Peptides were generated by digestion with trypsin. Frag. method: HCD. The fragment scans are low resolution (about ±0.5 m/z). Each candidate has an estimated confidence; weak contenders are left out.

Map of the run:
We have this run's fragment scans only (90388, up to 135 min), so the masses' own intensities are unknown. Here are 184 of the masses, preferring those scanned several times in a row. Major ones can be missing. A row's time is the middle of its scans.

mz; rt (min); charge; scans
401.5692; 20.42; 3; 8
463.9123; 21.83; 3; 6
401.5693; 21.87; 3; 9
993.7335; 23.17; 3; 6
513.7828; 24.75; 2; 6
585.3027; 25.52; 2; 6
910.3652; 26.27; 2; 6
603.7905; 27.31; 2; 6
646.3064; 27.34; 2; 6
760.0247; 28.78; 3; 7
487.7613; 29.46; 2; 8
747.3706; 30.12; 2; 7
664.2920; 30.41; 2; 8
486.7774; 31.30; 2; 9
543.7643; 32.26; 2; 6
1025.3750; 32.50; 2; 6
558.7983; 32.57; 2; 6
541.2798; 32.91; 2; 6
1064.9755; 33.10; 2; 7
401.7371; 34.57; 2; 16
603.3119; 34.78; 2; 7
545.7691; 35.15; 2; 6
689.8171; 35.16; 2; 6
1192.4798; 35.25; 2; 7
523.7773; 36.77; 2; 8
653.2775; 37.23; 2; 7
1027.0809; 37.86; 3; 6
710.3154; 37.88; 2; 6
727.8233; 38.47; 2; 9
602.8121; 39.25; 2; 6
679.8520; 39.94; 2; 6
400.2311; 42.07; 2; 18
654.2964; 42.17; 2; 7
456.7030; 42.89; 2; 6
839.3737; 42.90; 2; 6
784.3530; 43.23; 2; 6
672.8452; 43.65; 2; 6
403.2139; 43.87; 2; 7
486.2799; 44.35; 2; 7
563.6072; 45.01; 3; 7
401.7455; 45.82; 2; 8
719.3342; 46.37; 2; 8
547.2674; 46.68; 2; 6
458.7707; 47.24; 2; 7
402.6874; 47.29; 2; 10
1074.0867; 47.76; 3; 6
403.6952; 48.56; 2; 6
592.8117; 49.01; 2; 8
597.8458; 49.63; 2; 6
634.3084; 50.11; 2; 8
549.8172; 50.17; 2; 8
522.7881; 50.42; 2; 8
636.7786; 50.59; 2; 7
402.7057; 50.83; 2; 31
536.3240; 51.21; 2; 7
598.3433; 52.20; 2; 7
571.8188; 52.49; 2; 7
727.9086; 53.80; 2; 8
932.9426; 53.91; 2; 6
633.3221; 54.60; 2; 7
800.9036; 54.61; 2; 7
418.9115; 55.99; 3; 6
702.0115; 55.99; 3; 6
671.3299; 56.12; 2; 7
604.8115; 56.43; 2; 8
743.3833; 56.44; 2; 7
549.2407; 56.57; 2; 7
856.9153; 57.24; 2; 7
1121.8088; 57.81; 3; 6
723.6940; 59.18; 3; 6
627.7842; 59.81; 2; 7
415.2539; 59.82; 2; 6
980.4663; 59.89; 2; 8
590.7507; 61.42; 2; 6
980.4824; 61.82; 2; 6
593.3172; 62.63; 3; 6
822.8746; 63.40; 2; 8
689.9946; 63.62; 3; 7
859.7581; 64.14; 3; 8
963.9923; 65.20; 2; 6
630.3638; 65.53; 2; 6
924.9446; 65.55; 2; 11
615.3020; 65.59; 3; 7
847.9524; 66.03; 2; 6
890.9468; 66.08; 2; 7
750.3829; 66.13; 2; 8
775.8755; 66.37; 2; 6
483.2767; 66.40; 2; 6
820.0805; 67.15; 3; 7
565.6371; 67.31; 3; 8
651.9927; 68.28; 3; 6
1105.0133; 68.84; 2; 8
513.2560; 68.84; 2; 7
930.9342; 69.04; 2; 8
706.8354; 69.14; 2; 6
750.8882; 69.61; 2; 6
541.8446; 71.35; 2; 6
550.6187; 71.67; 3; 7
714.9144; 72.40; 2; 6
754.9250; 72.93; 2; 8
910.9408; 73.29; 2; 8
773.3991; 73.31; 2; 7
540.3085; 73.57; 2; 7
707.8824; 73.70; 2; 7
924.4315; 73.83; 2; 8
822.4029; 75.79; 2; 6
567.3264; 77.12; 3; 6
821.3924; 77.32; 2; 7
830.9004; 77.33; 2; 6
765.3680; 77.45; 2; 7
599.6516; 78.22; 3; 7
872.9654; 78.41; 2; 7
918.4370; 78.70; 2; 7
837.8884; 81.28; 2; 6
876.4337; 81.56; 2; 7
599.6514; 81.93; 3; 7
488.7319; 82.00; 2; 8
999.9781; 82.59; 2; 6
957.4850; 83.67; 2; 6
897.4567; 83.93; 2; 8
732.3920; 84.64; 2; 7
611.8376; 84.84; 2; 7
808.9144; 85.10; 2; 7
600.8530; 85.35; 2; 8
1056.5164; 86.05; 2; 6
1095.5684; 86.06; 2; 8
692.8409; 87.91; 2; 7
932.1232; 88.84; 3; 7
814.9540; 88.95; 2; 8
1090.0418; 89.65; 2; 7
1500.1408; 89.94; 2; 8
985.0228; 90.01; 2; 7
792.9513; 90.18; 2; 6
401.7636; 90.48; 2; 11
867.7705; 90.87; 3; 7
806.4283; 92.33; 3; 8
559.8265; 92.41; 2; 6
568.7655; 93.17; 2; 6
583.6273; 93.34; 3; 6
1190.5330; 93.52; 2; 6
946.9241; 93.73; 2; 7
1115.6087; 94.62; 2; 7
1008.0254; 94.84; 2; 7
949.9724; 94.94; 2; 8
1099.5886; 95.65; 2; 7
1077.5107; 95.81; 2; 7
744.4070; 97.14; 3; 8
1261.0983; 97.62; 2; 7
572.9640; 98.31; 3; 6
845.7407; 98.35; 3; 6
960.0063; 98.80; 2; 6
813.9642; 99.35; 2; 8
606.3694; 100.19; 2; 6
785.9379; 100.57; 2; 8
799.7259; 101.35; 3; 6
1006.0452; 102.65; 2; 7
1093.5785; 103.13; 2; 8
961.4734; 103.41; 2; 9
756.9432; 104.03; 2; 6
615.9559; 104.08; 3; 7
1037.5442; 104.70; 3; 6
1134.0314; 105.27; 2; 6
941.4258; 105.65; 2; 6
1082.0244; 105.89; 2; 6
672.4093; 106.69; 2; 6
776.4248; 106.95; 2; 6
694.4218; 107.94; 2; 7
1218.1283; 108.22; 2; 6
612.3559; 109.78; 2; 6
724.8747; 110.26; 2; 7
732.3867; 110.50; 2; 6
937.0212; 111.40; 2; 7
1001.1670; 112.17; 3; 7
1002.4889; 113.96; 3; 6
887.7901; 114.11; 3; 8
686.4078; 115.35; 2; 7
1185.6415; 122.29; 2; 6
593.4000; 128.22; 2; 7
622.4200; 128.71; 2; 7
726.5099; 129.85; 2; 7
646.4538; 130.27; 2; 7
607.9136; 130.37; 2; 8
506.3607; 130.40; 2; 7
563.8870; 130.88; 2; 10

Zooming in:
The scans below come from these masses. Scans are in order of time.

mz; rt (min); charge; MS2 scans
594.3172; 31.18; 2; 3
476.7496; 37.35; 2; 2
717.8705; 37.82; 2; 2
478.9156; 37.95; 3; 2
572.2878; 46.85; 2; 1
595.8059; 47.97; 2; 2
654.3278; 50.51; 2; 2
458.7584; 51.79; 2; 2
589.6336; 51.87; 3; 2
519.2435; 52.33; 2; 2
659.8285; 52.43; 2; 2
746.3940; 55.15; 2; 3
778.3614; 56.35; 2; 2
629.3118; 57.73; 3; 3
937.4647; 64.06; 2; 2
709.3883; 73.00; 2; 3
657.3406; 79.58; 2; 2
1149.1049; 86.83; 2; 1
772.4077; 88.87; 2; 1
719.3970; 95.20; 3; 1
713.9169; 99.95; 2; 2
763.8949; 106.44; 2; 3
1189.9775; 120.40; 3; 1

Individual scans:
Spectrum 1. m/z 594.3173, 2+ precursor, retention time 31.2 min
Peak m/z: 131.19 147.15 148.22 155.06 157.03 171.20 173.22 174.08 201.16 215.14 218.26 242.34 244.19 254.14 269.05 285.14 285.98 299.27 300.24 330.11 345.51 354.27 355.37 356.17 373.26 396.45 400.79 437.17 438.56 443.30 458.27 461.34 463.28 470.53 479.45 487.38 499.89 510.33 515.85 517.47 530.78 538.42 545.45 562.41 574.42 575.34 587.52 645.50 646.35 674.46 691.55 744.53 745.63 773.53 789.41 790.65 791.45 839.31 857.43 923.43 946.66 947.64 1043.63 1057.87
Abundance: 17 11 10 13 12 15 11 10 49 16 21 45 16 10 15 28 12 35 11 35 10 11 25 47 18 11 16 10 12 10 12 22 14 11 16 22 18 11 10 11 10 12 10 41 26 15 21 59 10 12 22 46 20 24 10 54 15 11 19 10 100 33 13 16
Rank 1: LQGVVETGGEAK
Chance of being right: 0.99
Peak annotations: y1 (147.15), y2 (218.26), b2 (242.34), b3 (299.27), y5 (461.34), b5-H2O (479.45), y6 (562.41), y7-NH3 (674.46), y7 (691.55), y8-NH3 (773.53), y8 (790.65), y10 (946.66), y10 isotope (947.64)

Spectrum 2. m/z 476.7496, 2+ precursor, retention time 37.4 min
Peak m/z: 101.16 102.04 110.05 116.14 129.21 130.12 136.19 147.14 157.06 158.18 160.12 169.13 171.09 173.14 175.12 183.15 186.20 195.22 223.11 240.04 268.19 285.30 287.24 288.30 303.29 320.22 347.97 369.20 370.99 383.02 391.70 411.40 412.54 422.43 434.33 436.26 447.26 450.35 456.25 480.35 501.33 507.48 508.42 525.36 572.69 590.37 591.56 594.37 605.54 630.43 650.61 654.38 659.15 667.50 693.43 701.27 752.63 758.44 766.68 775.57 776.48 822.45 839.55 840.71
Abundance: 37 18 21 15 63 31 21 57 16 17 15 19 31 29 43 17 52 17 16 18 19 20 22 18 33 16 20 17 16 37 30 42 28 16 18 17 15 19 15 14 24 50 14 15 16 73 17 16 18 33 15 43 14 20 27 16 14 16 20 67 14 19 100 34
Rank 1: IGQM(ox)GFGVK
Chance of being right: 0.99
Peak annotations: y1-H2O (129.21), y1 (147.14), b2 (171.09), y3-H2O (285.30), y3 (303.29), y4 (450.35), y5 (507.48), y5 isotope (508.42), y6 (654.38), y8-NH3 (822.45), y8 (839.55), y8 isotope (840.71)

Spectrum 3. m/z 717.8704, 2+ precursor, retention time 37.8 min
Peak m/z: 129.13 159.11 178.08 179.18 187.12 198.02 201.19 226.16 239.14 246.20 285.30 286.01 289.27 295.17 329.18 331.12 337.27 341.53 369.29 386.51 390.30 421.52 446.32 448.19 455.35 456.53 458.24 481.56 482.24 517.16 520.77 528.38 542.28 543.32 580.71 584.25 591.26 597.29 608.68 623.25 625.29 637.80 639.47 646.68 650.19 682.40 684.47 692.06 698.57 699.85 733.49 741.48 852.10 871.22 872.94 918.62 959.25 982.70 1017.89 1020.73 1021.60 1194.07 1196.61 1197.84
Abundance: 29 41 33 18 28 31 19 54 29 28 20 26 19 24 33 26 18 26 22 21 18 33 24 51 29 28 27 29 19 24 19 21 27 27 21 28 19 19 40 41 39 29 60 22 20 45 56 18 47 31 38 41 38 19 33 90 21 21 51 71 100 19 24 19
Rank 1: SASTAVGYTSVHVR
Chance of being right: 0.90
Peak annotations: b2 (159.11), b3 (246.20), b4-H2O (329.18), a5 (390.30), b6 (517.16), y5 (597.29), y6 (698.57), y8 (918.62), y9 (1017.89)

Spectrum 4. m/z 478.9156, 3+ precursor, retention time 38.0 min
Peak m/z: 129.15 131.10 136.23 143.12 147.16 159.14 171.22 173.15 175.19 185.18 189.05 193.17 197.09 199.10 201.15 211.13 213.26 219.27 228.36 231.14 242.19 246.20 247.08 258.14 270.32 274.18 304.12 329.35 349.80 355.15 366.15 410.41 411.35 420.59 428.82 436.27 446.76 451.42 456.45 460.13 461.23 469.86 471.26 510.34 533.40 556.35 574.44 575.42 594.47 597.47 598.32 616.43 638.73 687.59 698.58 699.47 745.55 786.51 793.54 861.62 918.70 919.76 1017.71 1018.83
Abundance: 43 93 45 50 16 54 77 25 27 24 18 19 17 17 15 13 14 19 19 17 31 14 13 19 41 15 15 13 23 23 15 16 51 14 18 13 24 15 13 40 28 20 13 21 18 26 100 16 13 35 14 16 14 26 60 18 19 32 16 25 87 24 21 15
Same neutral mass as scan 3, at another charge and at about the same time. The peaks in common include scan 3's b2, b3, y5, y6, y8 and y9.
Rank 1: SASTAVGYTSVHVR
Chance of being right: 0.99
Peak annotations: a2 (131.10), Y immonium (136.23), b2 (159.14), y1 (175.19), b3 (246.20), y2 (274.18), y6++ (349.80), y3 (411.35), y8++ (460.13), y4 (510.34), b7 (574.44), b7 isotope (575.42), y5 (597.47), y5 isotope (598.32), y6 (698.58), y6 isotope (699.47), y7 (861.62), y8 (918.70), y8 isotope (919.76), y9 (1017.71), y9 isotope (1018.83)

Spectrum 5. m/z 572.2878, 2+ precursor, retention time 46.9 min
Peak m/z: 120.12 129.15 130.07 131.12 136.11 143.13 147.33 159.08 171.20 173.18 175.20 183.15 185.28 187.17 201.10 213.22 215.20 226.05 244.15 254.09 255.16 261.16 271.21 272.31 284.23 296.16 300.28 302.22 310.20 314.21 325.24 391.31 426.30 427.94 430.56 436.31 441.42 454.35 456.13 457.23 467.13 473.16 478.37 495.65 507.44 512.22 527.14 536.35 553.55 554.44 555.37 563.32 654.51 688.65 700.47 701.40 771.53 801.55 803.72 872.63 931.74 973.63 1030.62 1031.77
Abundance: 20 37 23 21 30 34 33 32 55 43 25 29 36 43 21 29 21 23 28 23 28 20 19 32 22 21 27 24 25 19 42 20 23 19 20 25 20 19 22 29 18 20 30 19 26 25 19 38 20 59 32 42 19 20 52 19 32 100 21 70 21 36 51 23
Rank 1: LGTATGEGFYK
Chance of being right: 0.99
Peak annotations: F immonium (120.12), y1-H2O (129.15), Y immonium (136.11), a2 (143.13), y1 (147.33), b2 (171.20), b3 (272.31), y2 (310.20), b4-H2O (325.24), b5-H2O (426.30), y3 (457.23), prec-H2O++ (563.32), y6 (700.47), y6 isotope (701.40), y7 (801.55), y8 (872.63), y9 (973.63), y10 (1030.62), y10 isotope (1031.77)

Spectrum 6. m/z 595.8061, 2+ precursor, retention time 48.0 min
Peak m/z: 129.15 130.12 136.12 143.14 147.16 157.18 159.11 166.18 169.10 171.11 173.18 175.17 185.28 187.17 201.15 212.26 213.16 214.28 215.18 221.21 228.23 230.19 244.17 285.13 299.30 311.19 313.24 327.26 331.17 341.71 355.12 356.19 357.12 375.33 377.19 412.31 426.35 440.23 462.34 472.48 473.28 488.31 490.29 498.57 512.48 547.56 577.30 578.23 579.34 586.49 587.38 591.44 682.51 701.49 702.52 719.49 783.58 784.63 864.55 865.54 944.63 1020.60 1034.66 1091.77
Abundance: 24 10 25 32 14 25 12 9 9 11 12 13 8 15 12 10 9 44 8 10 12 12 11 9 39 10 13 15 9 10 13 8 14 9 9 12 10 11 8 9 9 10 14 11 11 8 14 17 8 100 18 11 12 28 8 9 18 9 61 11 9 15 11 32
Rank 1: VGGLYDPNVEK
Chance of being right: 0.99
Peak annotations: a2 or y1-H2O (129.15), Y immonium (136.12), y1 (147.16), b2 (157.18), b3 (214.28), a4 (299.30), b4 (327.26), y3 (375.33), a5 (462.34), b5 (490.29), y5 (586.49), y6 (701.49), b7 (702.52), y7 (864.55), y7 isotope (865.54), y9 (1034.66), y10 (1091.77)

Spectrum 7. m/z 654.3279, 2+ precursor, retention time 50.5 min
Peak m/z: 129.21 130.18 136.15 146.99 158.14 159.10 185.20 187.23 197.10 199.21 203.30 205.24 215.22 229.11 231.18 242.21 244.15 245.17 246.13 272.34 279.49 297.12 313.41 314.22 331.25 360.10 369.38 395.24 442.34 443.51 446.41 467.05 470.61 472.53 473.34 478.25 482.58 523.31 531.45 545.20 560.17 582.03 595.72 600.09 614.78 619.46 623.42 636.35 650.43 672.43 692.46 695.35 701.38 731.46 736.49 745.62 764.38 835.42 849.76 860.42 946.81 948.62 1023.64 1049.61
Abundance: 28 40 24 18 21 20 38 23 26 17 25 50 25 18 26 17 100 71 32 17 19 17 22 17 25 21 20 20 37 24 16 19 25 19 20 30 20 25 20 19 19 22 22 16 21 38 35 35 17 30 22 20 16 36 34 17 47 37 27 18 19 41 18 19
Rank 1: TEEIAGFQTSPK
Chance of being right: 0.99
Peak annotations: y1-H2O (129.21), y1 (146.99), b2 (231.18), y2 (244.15), y3 (331.25), b3 (360.10), b4 (473.34), y7 (764.38), y8 (835.42), y9 (948.62)

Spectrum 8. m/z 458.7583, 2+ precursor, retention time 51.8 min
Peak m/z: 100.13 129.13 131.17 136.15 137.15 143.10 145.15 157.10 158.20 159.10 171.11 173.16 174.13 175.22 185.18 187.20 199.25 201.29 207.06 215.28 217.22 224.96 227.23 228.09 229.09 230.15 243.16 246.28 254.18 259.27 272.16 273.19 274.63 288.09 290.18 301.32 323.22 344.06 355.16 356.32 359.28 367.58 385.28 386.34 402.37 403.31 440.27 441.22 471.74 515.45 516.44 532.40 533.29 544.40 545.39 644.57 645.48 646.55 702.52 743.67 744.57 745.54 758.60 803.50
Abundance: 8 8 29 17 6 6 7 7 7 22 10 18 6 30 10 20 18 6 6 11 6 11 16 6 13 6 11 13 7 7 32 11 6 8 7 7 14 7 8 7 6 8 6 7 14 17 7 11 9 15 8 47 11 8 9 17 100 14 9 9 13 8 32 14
Rank 1: ATVELLN(deam)R
Chance of being right: 0.98
Peak annotations: a2 (145.15), y1-H2O (157.10), y1-NH3 (158.20), b2 (173.16), y1 (175.22), b3-H2O (254.18), b3 (272.16), y2 (290.18), y5++ (323.22), y3-H2O (385.28), y3-NH3 (386.34), y3 (403.31), y5 (645.48), y5 isotope (646.55), y6 (744.57), y6 isotope (745.54)

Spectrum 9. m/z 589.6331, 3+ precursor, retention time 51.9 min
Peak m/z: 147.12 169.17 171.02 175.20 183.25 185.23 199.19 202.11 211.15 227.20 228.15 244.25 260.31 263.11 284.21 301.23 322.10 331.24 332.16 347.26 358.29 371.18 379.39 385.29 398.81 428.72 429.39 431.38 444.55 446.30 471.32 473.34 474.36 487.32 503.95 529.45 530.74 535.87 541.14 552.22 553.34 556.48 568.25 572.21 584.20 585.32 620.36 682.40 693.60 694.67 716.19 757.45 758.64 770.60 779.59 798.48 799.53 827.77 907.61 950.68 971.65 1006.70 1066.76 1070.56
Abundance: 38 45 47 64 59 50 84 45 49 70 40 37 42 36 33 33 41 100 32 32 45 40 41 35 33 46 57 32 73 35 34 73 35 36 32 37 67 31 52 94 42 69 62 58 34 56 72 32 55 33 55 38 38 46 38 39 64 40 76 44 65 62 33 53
Rank 1: LPEGSNVVDVHM(ox)ANLR
Chance of being right: 0.99
Peak annotations: y1 (175.20), a2 (183.25), b2 (211.15), b8++ (398.81), y4 (473.34), y9++ (535.87), y10++ (585.32), y5 (620.36), y6 (757.45), y15++ (827.77), y9 (1070.56)

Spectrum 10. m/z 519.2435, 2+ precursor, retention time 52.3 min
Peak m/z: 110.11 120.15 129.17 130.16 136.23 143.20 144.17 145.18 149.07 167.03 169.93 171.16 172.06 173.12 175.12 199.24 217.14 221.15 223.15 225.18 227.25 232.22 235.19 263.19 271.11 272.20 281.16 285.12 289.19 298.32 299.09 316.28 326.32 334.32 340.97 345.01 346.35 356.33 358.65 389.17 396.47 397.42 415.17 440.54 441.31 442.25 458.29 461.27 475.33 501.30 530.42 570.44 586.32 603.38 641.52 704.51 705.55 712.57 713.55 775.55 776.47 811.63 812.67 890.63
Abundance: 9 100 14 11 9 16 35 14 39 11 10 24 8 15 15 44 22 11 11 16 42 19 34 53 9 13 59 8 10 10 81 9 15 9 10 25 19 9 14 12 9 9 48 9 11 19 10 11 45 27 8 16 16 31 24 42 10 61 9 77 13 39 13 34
Rank 1: FDATQWNR
Chance of being right: 0.99
Peak annotations: y1 (175.12), a2 (235.19), b2 (263.19), y2-NH3 (272.20), y2 (289.19), b3-H2O (316.28), b3 (334.32), y3-NH3 (458.29), y3 (475.33), y4 (603.38), y5 (704.51), y5 isotope (705.55), y6 (775.55), y6 isotope (776.47), y7 (890.63)

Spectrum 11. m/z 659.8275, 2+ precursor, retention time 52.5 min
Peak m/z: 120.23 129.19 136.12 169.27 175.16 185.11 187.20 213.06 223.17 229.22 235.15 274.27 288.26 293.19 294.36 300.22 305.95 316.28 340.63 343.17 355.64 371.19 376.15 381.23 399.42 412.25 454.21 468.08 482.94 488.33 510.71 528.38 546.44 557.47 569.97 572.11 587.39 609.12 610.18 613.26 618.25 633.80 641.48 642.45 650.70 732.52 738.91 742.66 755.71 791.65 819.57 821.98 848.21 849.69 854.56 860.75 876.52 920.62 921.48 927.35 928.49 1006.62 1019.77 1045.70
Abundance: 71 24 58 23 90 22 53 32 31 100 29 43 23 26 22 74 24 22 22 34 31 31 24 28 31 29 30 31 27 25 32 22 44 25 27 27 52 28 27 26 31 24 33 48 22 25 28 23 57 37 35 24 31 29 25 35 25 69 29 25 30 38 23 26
Rank 1: EGLVESSEVDVR
Chance of being right: 0.99
Peak annotations: b2-H2O (169.27), y1 (175.16), b2 (187.20), y2 (274.27), b3 (300.22), b4-H2O (381.23), b4 (399.42), y4 (488.33), y9++ (510.71), b5 (528.38), y7 (791.65), y8 (920.62), y8 isotope (921.48), y9 (1019.77), b10 (1045.70)

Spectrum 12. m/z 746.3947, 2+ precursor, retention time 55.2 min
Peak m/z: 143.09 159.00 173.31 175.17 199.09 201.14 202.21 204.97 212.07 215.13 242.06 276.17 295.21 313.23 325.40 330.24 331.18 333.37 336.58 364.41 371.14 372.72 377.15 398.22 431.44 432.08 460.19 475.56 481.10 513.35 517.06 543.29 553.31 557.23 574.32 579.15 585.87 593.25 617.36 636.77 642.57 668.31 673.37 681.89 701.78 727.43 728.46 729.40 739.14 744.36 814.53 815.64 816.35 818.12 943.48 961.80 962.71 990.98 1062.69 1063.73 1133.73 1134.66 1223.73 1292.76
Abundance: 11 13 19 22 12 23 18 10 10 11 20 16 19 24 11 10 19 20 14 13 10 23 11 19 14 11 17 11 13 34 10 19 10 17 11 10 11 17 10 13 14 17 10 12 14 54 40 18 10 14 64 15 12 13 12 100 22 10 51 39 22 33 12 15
Rank 1: VTGTATFSPSPIGTR
Chance of being right: 0.99
Peak annotations: a2 (173.31), y1 (175.17), b2 (201.14), y2 (276.17), a4 (331.18), y3 (333.37), y7++ (364.41), b6-H2O (513.35), y5 (543.29), y7 (727.43), y8 (814.53), y8 isotope (815.64), y9 (961.80), y9 isotope (962.71), y10 (1062.69), y10 isotope (1063.73), y11 (1133.73)

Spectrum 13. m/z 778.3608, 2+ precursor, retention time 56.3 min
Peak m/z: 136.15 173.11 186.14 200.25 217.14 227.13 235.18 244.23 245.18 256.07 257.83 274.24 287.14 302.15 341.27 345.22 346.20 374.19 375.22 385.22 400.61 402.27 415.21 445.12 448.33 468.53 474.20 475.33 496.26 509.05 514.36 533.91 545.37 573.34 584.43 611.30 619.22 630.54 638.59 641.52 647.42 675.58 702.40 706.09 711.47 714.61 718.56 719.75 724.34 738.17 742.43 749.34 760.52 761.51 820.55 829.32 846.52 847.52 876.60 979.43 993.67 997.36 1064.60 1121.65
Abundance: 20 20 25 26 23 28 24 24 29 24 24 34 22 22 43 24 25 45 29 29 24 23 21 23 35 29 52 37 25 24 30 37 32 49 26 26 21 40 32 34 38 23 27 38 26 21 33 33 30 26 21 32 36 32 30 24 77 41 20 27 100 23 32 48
Rank 1: ATFDGAFGAQDTAQR
Chance of being right: 0.99
Peak annotations: b2 (173.11), b3-H2O (302.15), y3 (374.19), b6-H2O (545.37), y6 (718.56), b9-H2O (820.55), y8 (846.52), y8 isotope (847.52), y9 (993.67), y10 (1064.60), y11 (1121.65)

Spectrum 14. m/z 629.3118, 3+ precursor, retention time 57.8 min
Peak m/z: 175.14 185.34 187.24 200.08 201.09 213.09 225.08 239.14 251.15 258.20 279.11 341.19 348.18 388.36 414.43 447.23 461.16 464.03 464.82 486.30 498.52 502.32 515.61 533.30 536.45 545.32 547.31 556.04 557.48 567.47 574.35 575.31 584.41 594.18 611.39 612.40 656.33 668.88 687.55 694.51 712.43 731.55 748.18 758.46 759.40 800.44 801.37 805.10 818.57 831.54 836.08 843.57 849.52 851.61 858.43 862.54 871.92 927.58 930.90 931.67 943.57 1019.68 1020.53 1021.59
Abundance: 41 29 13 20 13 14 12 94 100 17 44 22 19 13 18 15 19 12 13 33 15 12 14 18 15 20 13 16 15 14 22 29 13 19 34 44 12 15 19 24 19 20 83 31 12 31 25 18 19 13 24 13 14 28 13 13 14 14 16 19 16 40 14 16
Rank 1: DYLSADYQVHHAPTLR
Chance of being right: 0.99
Peak annotations: y1 (175.14), a2 (251.15), b2 (279.11), b4-H2O (461.16), y4 (486.30), y5 (557.48), y10++ (611.39), y11++ (668.88), y6 (694.51), y13++ (748.18), y7 (831.54)

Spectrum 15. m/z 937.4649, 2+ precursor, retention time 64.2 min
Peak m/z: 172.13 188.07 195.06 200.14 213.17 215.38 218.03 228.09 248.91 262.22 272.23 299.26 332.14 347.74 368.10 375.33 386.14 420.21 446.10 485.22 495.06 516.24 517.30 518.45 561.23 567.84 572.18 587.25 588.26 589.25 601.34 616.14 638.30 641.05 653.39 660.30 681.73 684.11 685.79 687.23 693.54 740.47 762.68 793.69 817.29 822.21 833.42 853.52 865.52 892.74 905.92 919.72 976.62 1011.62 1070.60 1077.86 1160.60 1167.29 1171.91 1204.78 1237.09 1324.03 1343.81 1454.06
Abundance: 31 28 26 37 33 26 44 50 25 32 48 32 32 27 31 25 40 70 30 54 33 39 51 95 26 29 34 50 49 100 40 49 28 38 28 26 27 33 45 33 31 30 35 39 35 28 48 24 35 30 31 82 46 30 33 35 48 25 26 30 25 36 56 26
Rank 1: TFHTGGIAGGGDITM(ox)GLPR
Chance of being right: 0.90
Peak annotations: y2 (272.23), b3 (386.14), y5 (589.25), b6 (601.34), y12 (1160.60)

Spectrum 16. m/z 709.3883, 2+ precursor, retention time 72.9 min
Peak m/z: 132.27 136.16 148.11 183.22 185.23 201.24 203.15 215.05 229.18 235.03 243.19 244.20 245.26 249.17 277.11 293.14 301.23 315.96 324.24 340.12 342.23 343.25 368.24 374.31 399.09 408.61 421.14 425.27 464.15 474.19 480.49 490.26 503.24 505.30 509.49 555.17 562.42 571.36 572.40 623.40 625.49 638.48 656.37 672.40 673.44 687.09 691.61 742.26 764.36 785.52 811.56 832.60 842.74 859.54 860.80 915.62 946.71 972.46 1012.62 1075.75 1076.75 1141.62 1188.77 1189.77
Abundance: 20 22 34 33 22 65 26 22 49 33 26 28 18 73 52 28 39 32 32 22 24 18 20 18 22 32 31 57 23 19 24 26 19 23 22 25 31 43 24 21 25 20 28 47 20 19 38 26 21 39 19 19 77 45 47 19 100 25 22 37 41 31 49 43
Rank 1: LYEVAGLTPEVAR
Chance of being right: 0.99
Peak annotations: Y immonium (136.16), a2 (249.17), b2 (277.11), y4 (474.19), b4 (505.30), y5 (571.36), y6 (672.40), y6 isotope (673.44), y7 (785.52), y10 (1012.62), y11 (1141.62)

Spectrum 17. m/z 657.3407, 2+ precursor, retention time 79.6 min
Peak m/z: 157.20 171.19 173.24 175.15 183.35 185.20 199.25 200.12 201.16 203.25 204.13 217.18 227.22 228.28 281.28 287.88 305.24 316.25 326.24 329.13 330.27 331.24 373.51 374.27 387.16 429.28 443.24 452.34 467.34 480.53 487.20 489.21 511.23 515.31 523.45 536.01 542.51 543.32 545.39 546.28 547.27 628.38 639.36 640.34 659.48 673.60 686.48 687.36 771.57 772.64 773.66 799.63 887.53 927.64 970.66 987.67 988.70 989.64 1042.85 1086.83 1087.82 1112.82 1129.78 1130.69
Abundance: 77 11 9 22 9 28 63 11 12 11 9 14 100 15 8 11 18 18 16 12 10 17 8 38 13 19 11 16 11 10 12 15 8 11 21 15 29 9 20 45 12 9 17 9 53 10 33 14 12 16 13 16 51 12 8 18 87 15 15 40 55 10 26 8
Rank 1: AISDQIYAFTGK
Chance of being right: 0.99
Peak annotations: a2 (157.20), b2 (185.20), y3 (305.24), b4 (387.16), y4 (452.34), b5 (515.31), y5 (523.45), b6 (628.38), y6 (686.48), y6 isotope (687.36), y7 (799.63), y8 (927.64), y10 (1129.78), y10 isotope (1130.69)

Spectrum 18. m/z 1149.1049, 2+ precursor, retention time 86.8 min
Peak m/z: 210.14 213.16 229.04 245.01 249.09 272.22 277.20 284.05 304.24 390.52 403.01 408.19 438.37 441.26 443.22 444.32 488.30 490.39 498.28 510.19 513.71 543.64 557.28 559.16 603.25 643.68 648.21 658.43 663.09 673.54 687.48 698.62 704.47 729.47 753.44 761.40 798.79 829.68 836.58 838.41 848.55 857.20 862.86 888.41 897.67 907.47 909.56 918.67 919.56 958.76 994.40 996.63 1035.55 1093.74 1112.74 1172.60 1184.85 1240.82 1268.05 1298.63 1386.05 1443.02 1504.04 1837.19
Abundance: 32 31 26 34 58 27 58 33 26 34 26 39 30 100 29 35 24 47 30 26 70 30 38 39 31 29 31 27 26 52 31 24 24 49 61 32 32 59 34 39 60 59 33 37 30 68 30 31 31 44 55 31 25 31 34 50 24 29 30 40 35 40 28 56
Rank 1: YILAPEGLTVGATVNAGPEAEPK
Chance of being right: 0.99
Peak annotations: b2 (277.20), b3 (390.52), b4-H2O (443.22), y4 (444.32), y11++ (557.28), b6 (687.48), b9 (958.76), y11 (1112.74), y13 (1240.82), b14 (1386.05), y19 (1837.19)

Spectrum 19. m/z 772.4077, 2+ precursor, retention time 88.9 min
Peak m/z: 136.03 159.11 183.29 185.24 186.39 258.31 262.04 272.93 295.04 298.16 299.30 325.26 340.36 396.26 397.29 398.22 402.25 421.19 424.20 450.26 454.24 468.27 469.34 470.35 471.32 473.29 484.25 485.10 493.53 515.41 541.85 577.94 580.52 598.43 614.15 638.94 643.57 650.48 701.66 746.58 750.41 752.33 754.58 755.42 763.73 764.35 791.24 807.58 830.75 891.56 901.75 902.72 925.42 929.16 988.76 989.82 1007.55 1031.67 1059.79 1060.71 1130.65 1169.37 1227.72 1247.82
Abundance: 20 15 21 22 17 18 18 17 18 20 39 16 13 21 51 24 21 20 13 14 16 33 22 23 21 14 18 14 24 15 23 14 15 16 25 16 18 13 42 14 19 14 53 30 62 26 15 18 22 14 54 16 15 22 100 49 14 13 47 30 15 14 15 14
Rank 1: QGLDAASAESVLGGLR
Chance of being right: 0.99
Peak annotations: b3 (299.30), b4-H2O (396.26), b4-NH3 (397.29), y4 (402.25), b5-NH3 (468.27), y5 (515.41), b7 (643.57), y7 (701.66), prec-H2O++ (763.73), y8 (830.75), y9 (901.75), y9 isotope (902.72), y10 (988.76), y10 isotope (989.82), y11 (1059.79), y11 isotope (1060.71), y12 (1130.65)

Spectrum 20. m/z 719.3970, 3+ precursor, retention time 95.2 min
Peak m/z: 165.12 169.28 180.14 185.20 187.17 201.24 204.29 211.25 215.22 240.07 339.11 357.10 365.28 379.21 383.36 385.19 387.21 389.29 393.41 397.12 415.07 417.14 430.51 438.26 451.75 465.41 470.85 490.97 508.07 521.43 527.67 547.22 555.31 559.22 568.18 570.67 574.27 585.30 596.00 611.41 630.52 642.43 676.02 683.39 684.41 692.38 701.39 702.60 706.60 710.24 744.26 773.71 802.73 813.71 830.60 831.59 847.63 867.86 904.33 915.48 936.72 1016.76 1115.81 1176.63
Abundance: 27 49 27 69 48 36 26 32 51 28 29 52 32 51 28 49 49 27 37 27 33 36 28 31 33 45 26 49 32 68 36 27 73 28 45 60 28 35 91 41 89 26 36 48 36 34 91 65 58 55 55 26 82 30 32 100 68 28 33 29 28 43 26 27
Rank 1: RLEGVEM(ox)PLVTLTAAEALAR
Chance of being right: 0.99
Peak annotations: y4 (430.51), b9++ (521.43), b5 (555.31), y6 (630.52), y7 (701.39), y8 (802.73), b7 (831.59), y9 (915.48), y10 (1016.76), y11 (1115.81)

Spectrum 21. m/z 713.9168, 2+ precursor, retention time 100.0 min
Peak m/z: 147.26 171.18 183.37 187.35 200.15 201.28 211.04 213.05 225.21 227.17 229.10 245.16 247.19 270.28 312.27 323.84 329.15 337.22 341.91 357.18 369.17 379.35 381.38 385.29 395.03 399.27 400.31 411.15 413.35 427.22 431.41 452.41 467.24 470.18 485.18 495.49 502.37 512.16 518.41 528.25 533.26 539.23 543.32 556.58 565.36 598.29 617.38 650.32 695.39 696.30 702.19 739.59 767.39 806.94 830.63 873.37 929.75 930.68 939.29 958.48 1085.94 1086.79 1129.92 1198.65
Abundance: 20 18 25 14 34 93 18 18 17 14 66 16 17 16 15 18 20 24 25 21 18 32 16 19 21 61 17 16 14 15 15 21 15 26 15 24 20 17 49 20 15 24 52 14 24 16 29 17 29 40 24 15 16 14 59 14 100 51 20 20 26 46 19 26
Rank 1: DLIGVVNVVSLGGGK
Chance of being right: 0.99
Peak annotations: y1 (147.26), a2 (201.28), b2-H2O (211.04), b2 (229.10), b4-H2O (381.38), b4 (399.27), b4 isotope (400.31), y5-H2O (413.35), y5 (431.41), y6 (518.41), y12++ (543.32), y7 (617.38), y9 (830.63), y10 (929.75), y10 isotope (930.68), y13 (1198.65)

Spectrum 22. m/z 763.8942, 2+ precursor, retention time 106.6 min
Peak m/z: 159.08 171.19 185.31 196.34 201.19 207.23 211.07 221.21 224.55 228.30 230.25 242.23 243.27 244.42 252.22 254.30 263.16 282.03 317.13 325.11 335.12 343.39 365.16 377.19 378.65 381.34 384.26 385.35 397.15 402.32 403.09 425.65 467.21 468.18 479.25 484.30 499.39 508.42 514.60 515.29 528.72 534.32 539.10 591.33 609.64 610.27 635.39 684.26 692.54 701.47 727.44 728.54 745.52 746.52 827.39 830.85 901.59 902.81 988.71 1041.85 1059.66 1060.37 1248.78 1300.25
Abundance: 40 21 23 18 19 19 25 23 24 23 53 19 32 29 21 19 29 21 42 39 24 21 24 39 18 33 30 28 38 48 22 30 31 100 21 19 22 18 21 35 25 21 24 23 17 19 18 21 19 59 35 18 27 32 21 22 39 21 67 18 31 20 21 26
Compared with scan 19, the neutral mass is about 17.03 Da lighter. The peaks in common include scan 19's y4, y5, y7, y9, y10 and y11. Moved by the same mass: that scan's b3 to 282.03.
Rank 1: (pyro)-QGLDAASAESVLGGLR
Chance of being right: 0.99
Peak annotations: a3 (254.30), b3 (282.03), y4-H2O (384.26), b4 (397.15), y4 (402.32), b5 (468.18), y5 (515.29), b6 (539.10), y7 (701.47), y9 (901.59), y10 (988.71), y11 (1059.66)

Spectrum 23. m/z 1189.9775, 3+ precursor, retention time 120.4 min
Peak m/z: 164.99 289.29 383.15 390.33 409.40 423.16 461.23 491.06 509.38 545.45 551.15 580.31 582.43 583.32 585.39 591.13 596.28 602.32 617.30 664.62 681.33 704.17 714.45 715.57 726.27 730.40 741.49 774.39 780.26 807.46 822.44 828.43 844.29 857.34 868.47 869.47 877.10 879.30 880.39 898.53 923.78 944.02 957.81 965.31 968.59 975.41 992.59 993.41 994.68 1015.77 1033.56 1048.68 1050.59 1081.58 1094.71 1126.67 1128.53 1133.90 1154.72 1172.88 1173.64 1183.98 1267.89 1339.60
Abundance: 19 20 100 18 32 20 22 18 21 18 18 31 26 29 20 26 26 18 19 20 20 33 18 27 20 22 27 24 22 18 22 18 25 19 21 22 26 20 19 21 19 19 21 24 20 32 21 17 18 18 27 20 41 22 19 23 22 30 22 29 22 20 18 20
Rank 1: unidentified

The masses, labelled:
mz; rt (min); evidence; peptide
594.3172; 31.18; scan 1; LQGVVETGGEAK
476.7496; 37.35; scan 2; IGQM(ox)GFGVK
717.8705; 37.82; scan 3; SASTAVGYTSVHVR
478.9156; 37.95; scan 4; SASTAVGYTSVHVR
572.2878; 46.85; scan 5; LGTATGEGFYK
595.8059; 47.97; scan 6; VGGLYDPNVEK
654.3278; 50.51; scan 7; TEEIAGFQTSPK
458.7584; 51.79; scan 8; ATVELLN(deam)R
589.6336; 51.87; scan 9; LPEGSNVVDVHM(ox)ANLR
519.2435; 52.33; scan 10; FDATQWNR
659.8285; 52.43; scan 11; EGLVESSEVDVR
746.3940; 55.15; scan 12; VTGTATFSPSPIGTR
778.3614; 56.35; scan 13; ATFDGAFGAQDTAQR
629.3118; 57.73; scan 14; DYLSADYQVHHAPTLR
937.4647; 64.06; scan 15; TFHTGGIAGGGDITM(ox)GLPR
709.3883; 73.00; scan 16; LYEVAGLTPEVAR
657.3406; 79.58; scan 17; AISDQIYAFTGK
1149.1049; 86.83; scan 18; YILAPEGLTVGATVNAGPEAEPK
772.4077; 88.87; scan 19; QGLDAASAESVLGGLR
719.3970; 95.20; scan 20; RLEGVEM(ox)PLVTLTAAEALAR
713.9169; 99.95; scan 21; DLIGVVNVVSLGGGK
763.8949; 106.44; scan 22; (pyro)-QGLDAASAESVLGGLR
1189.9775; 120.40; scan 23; unassigned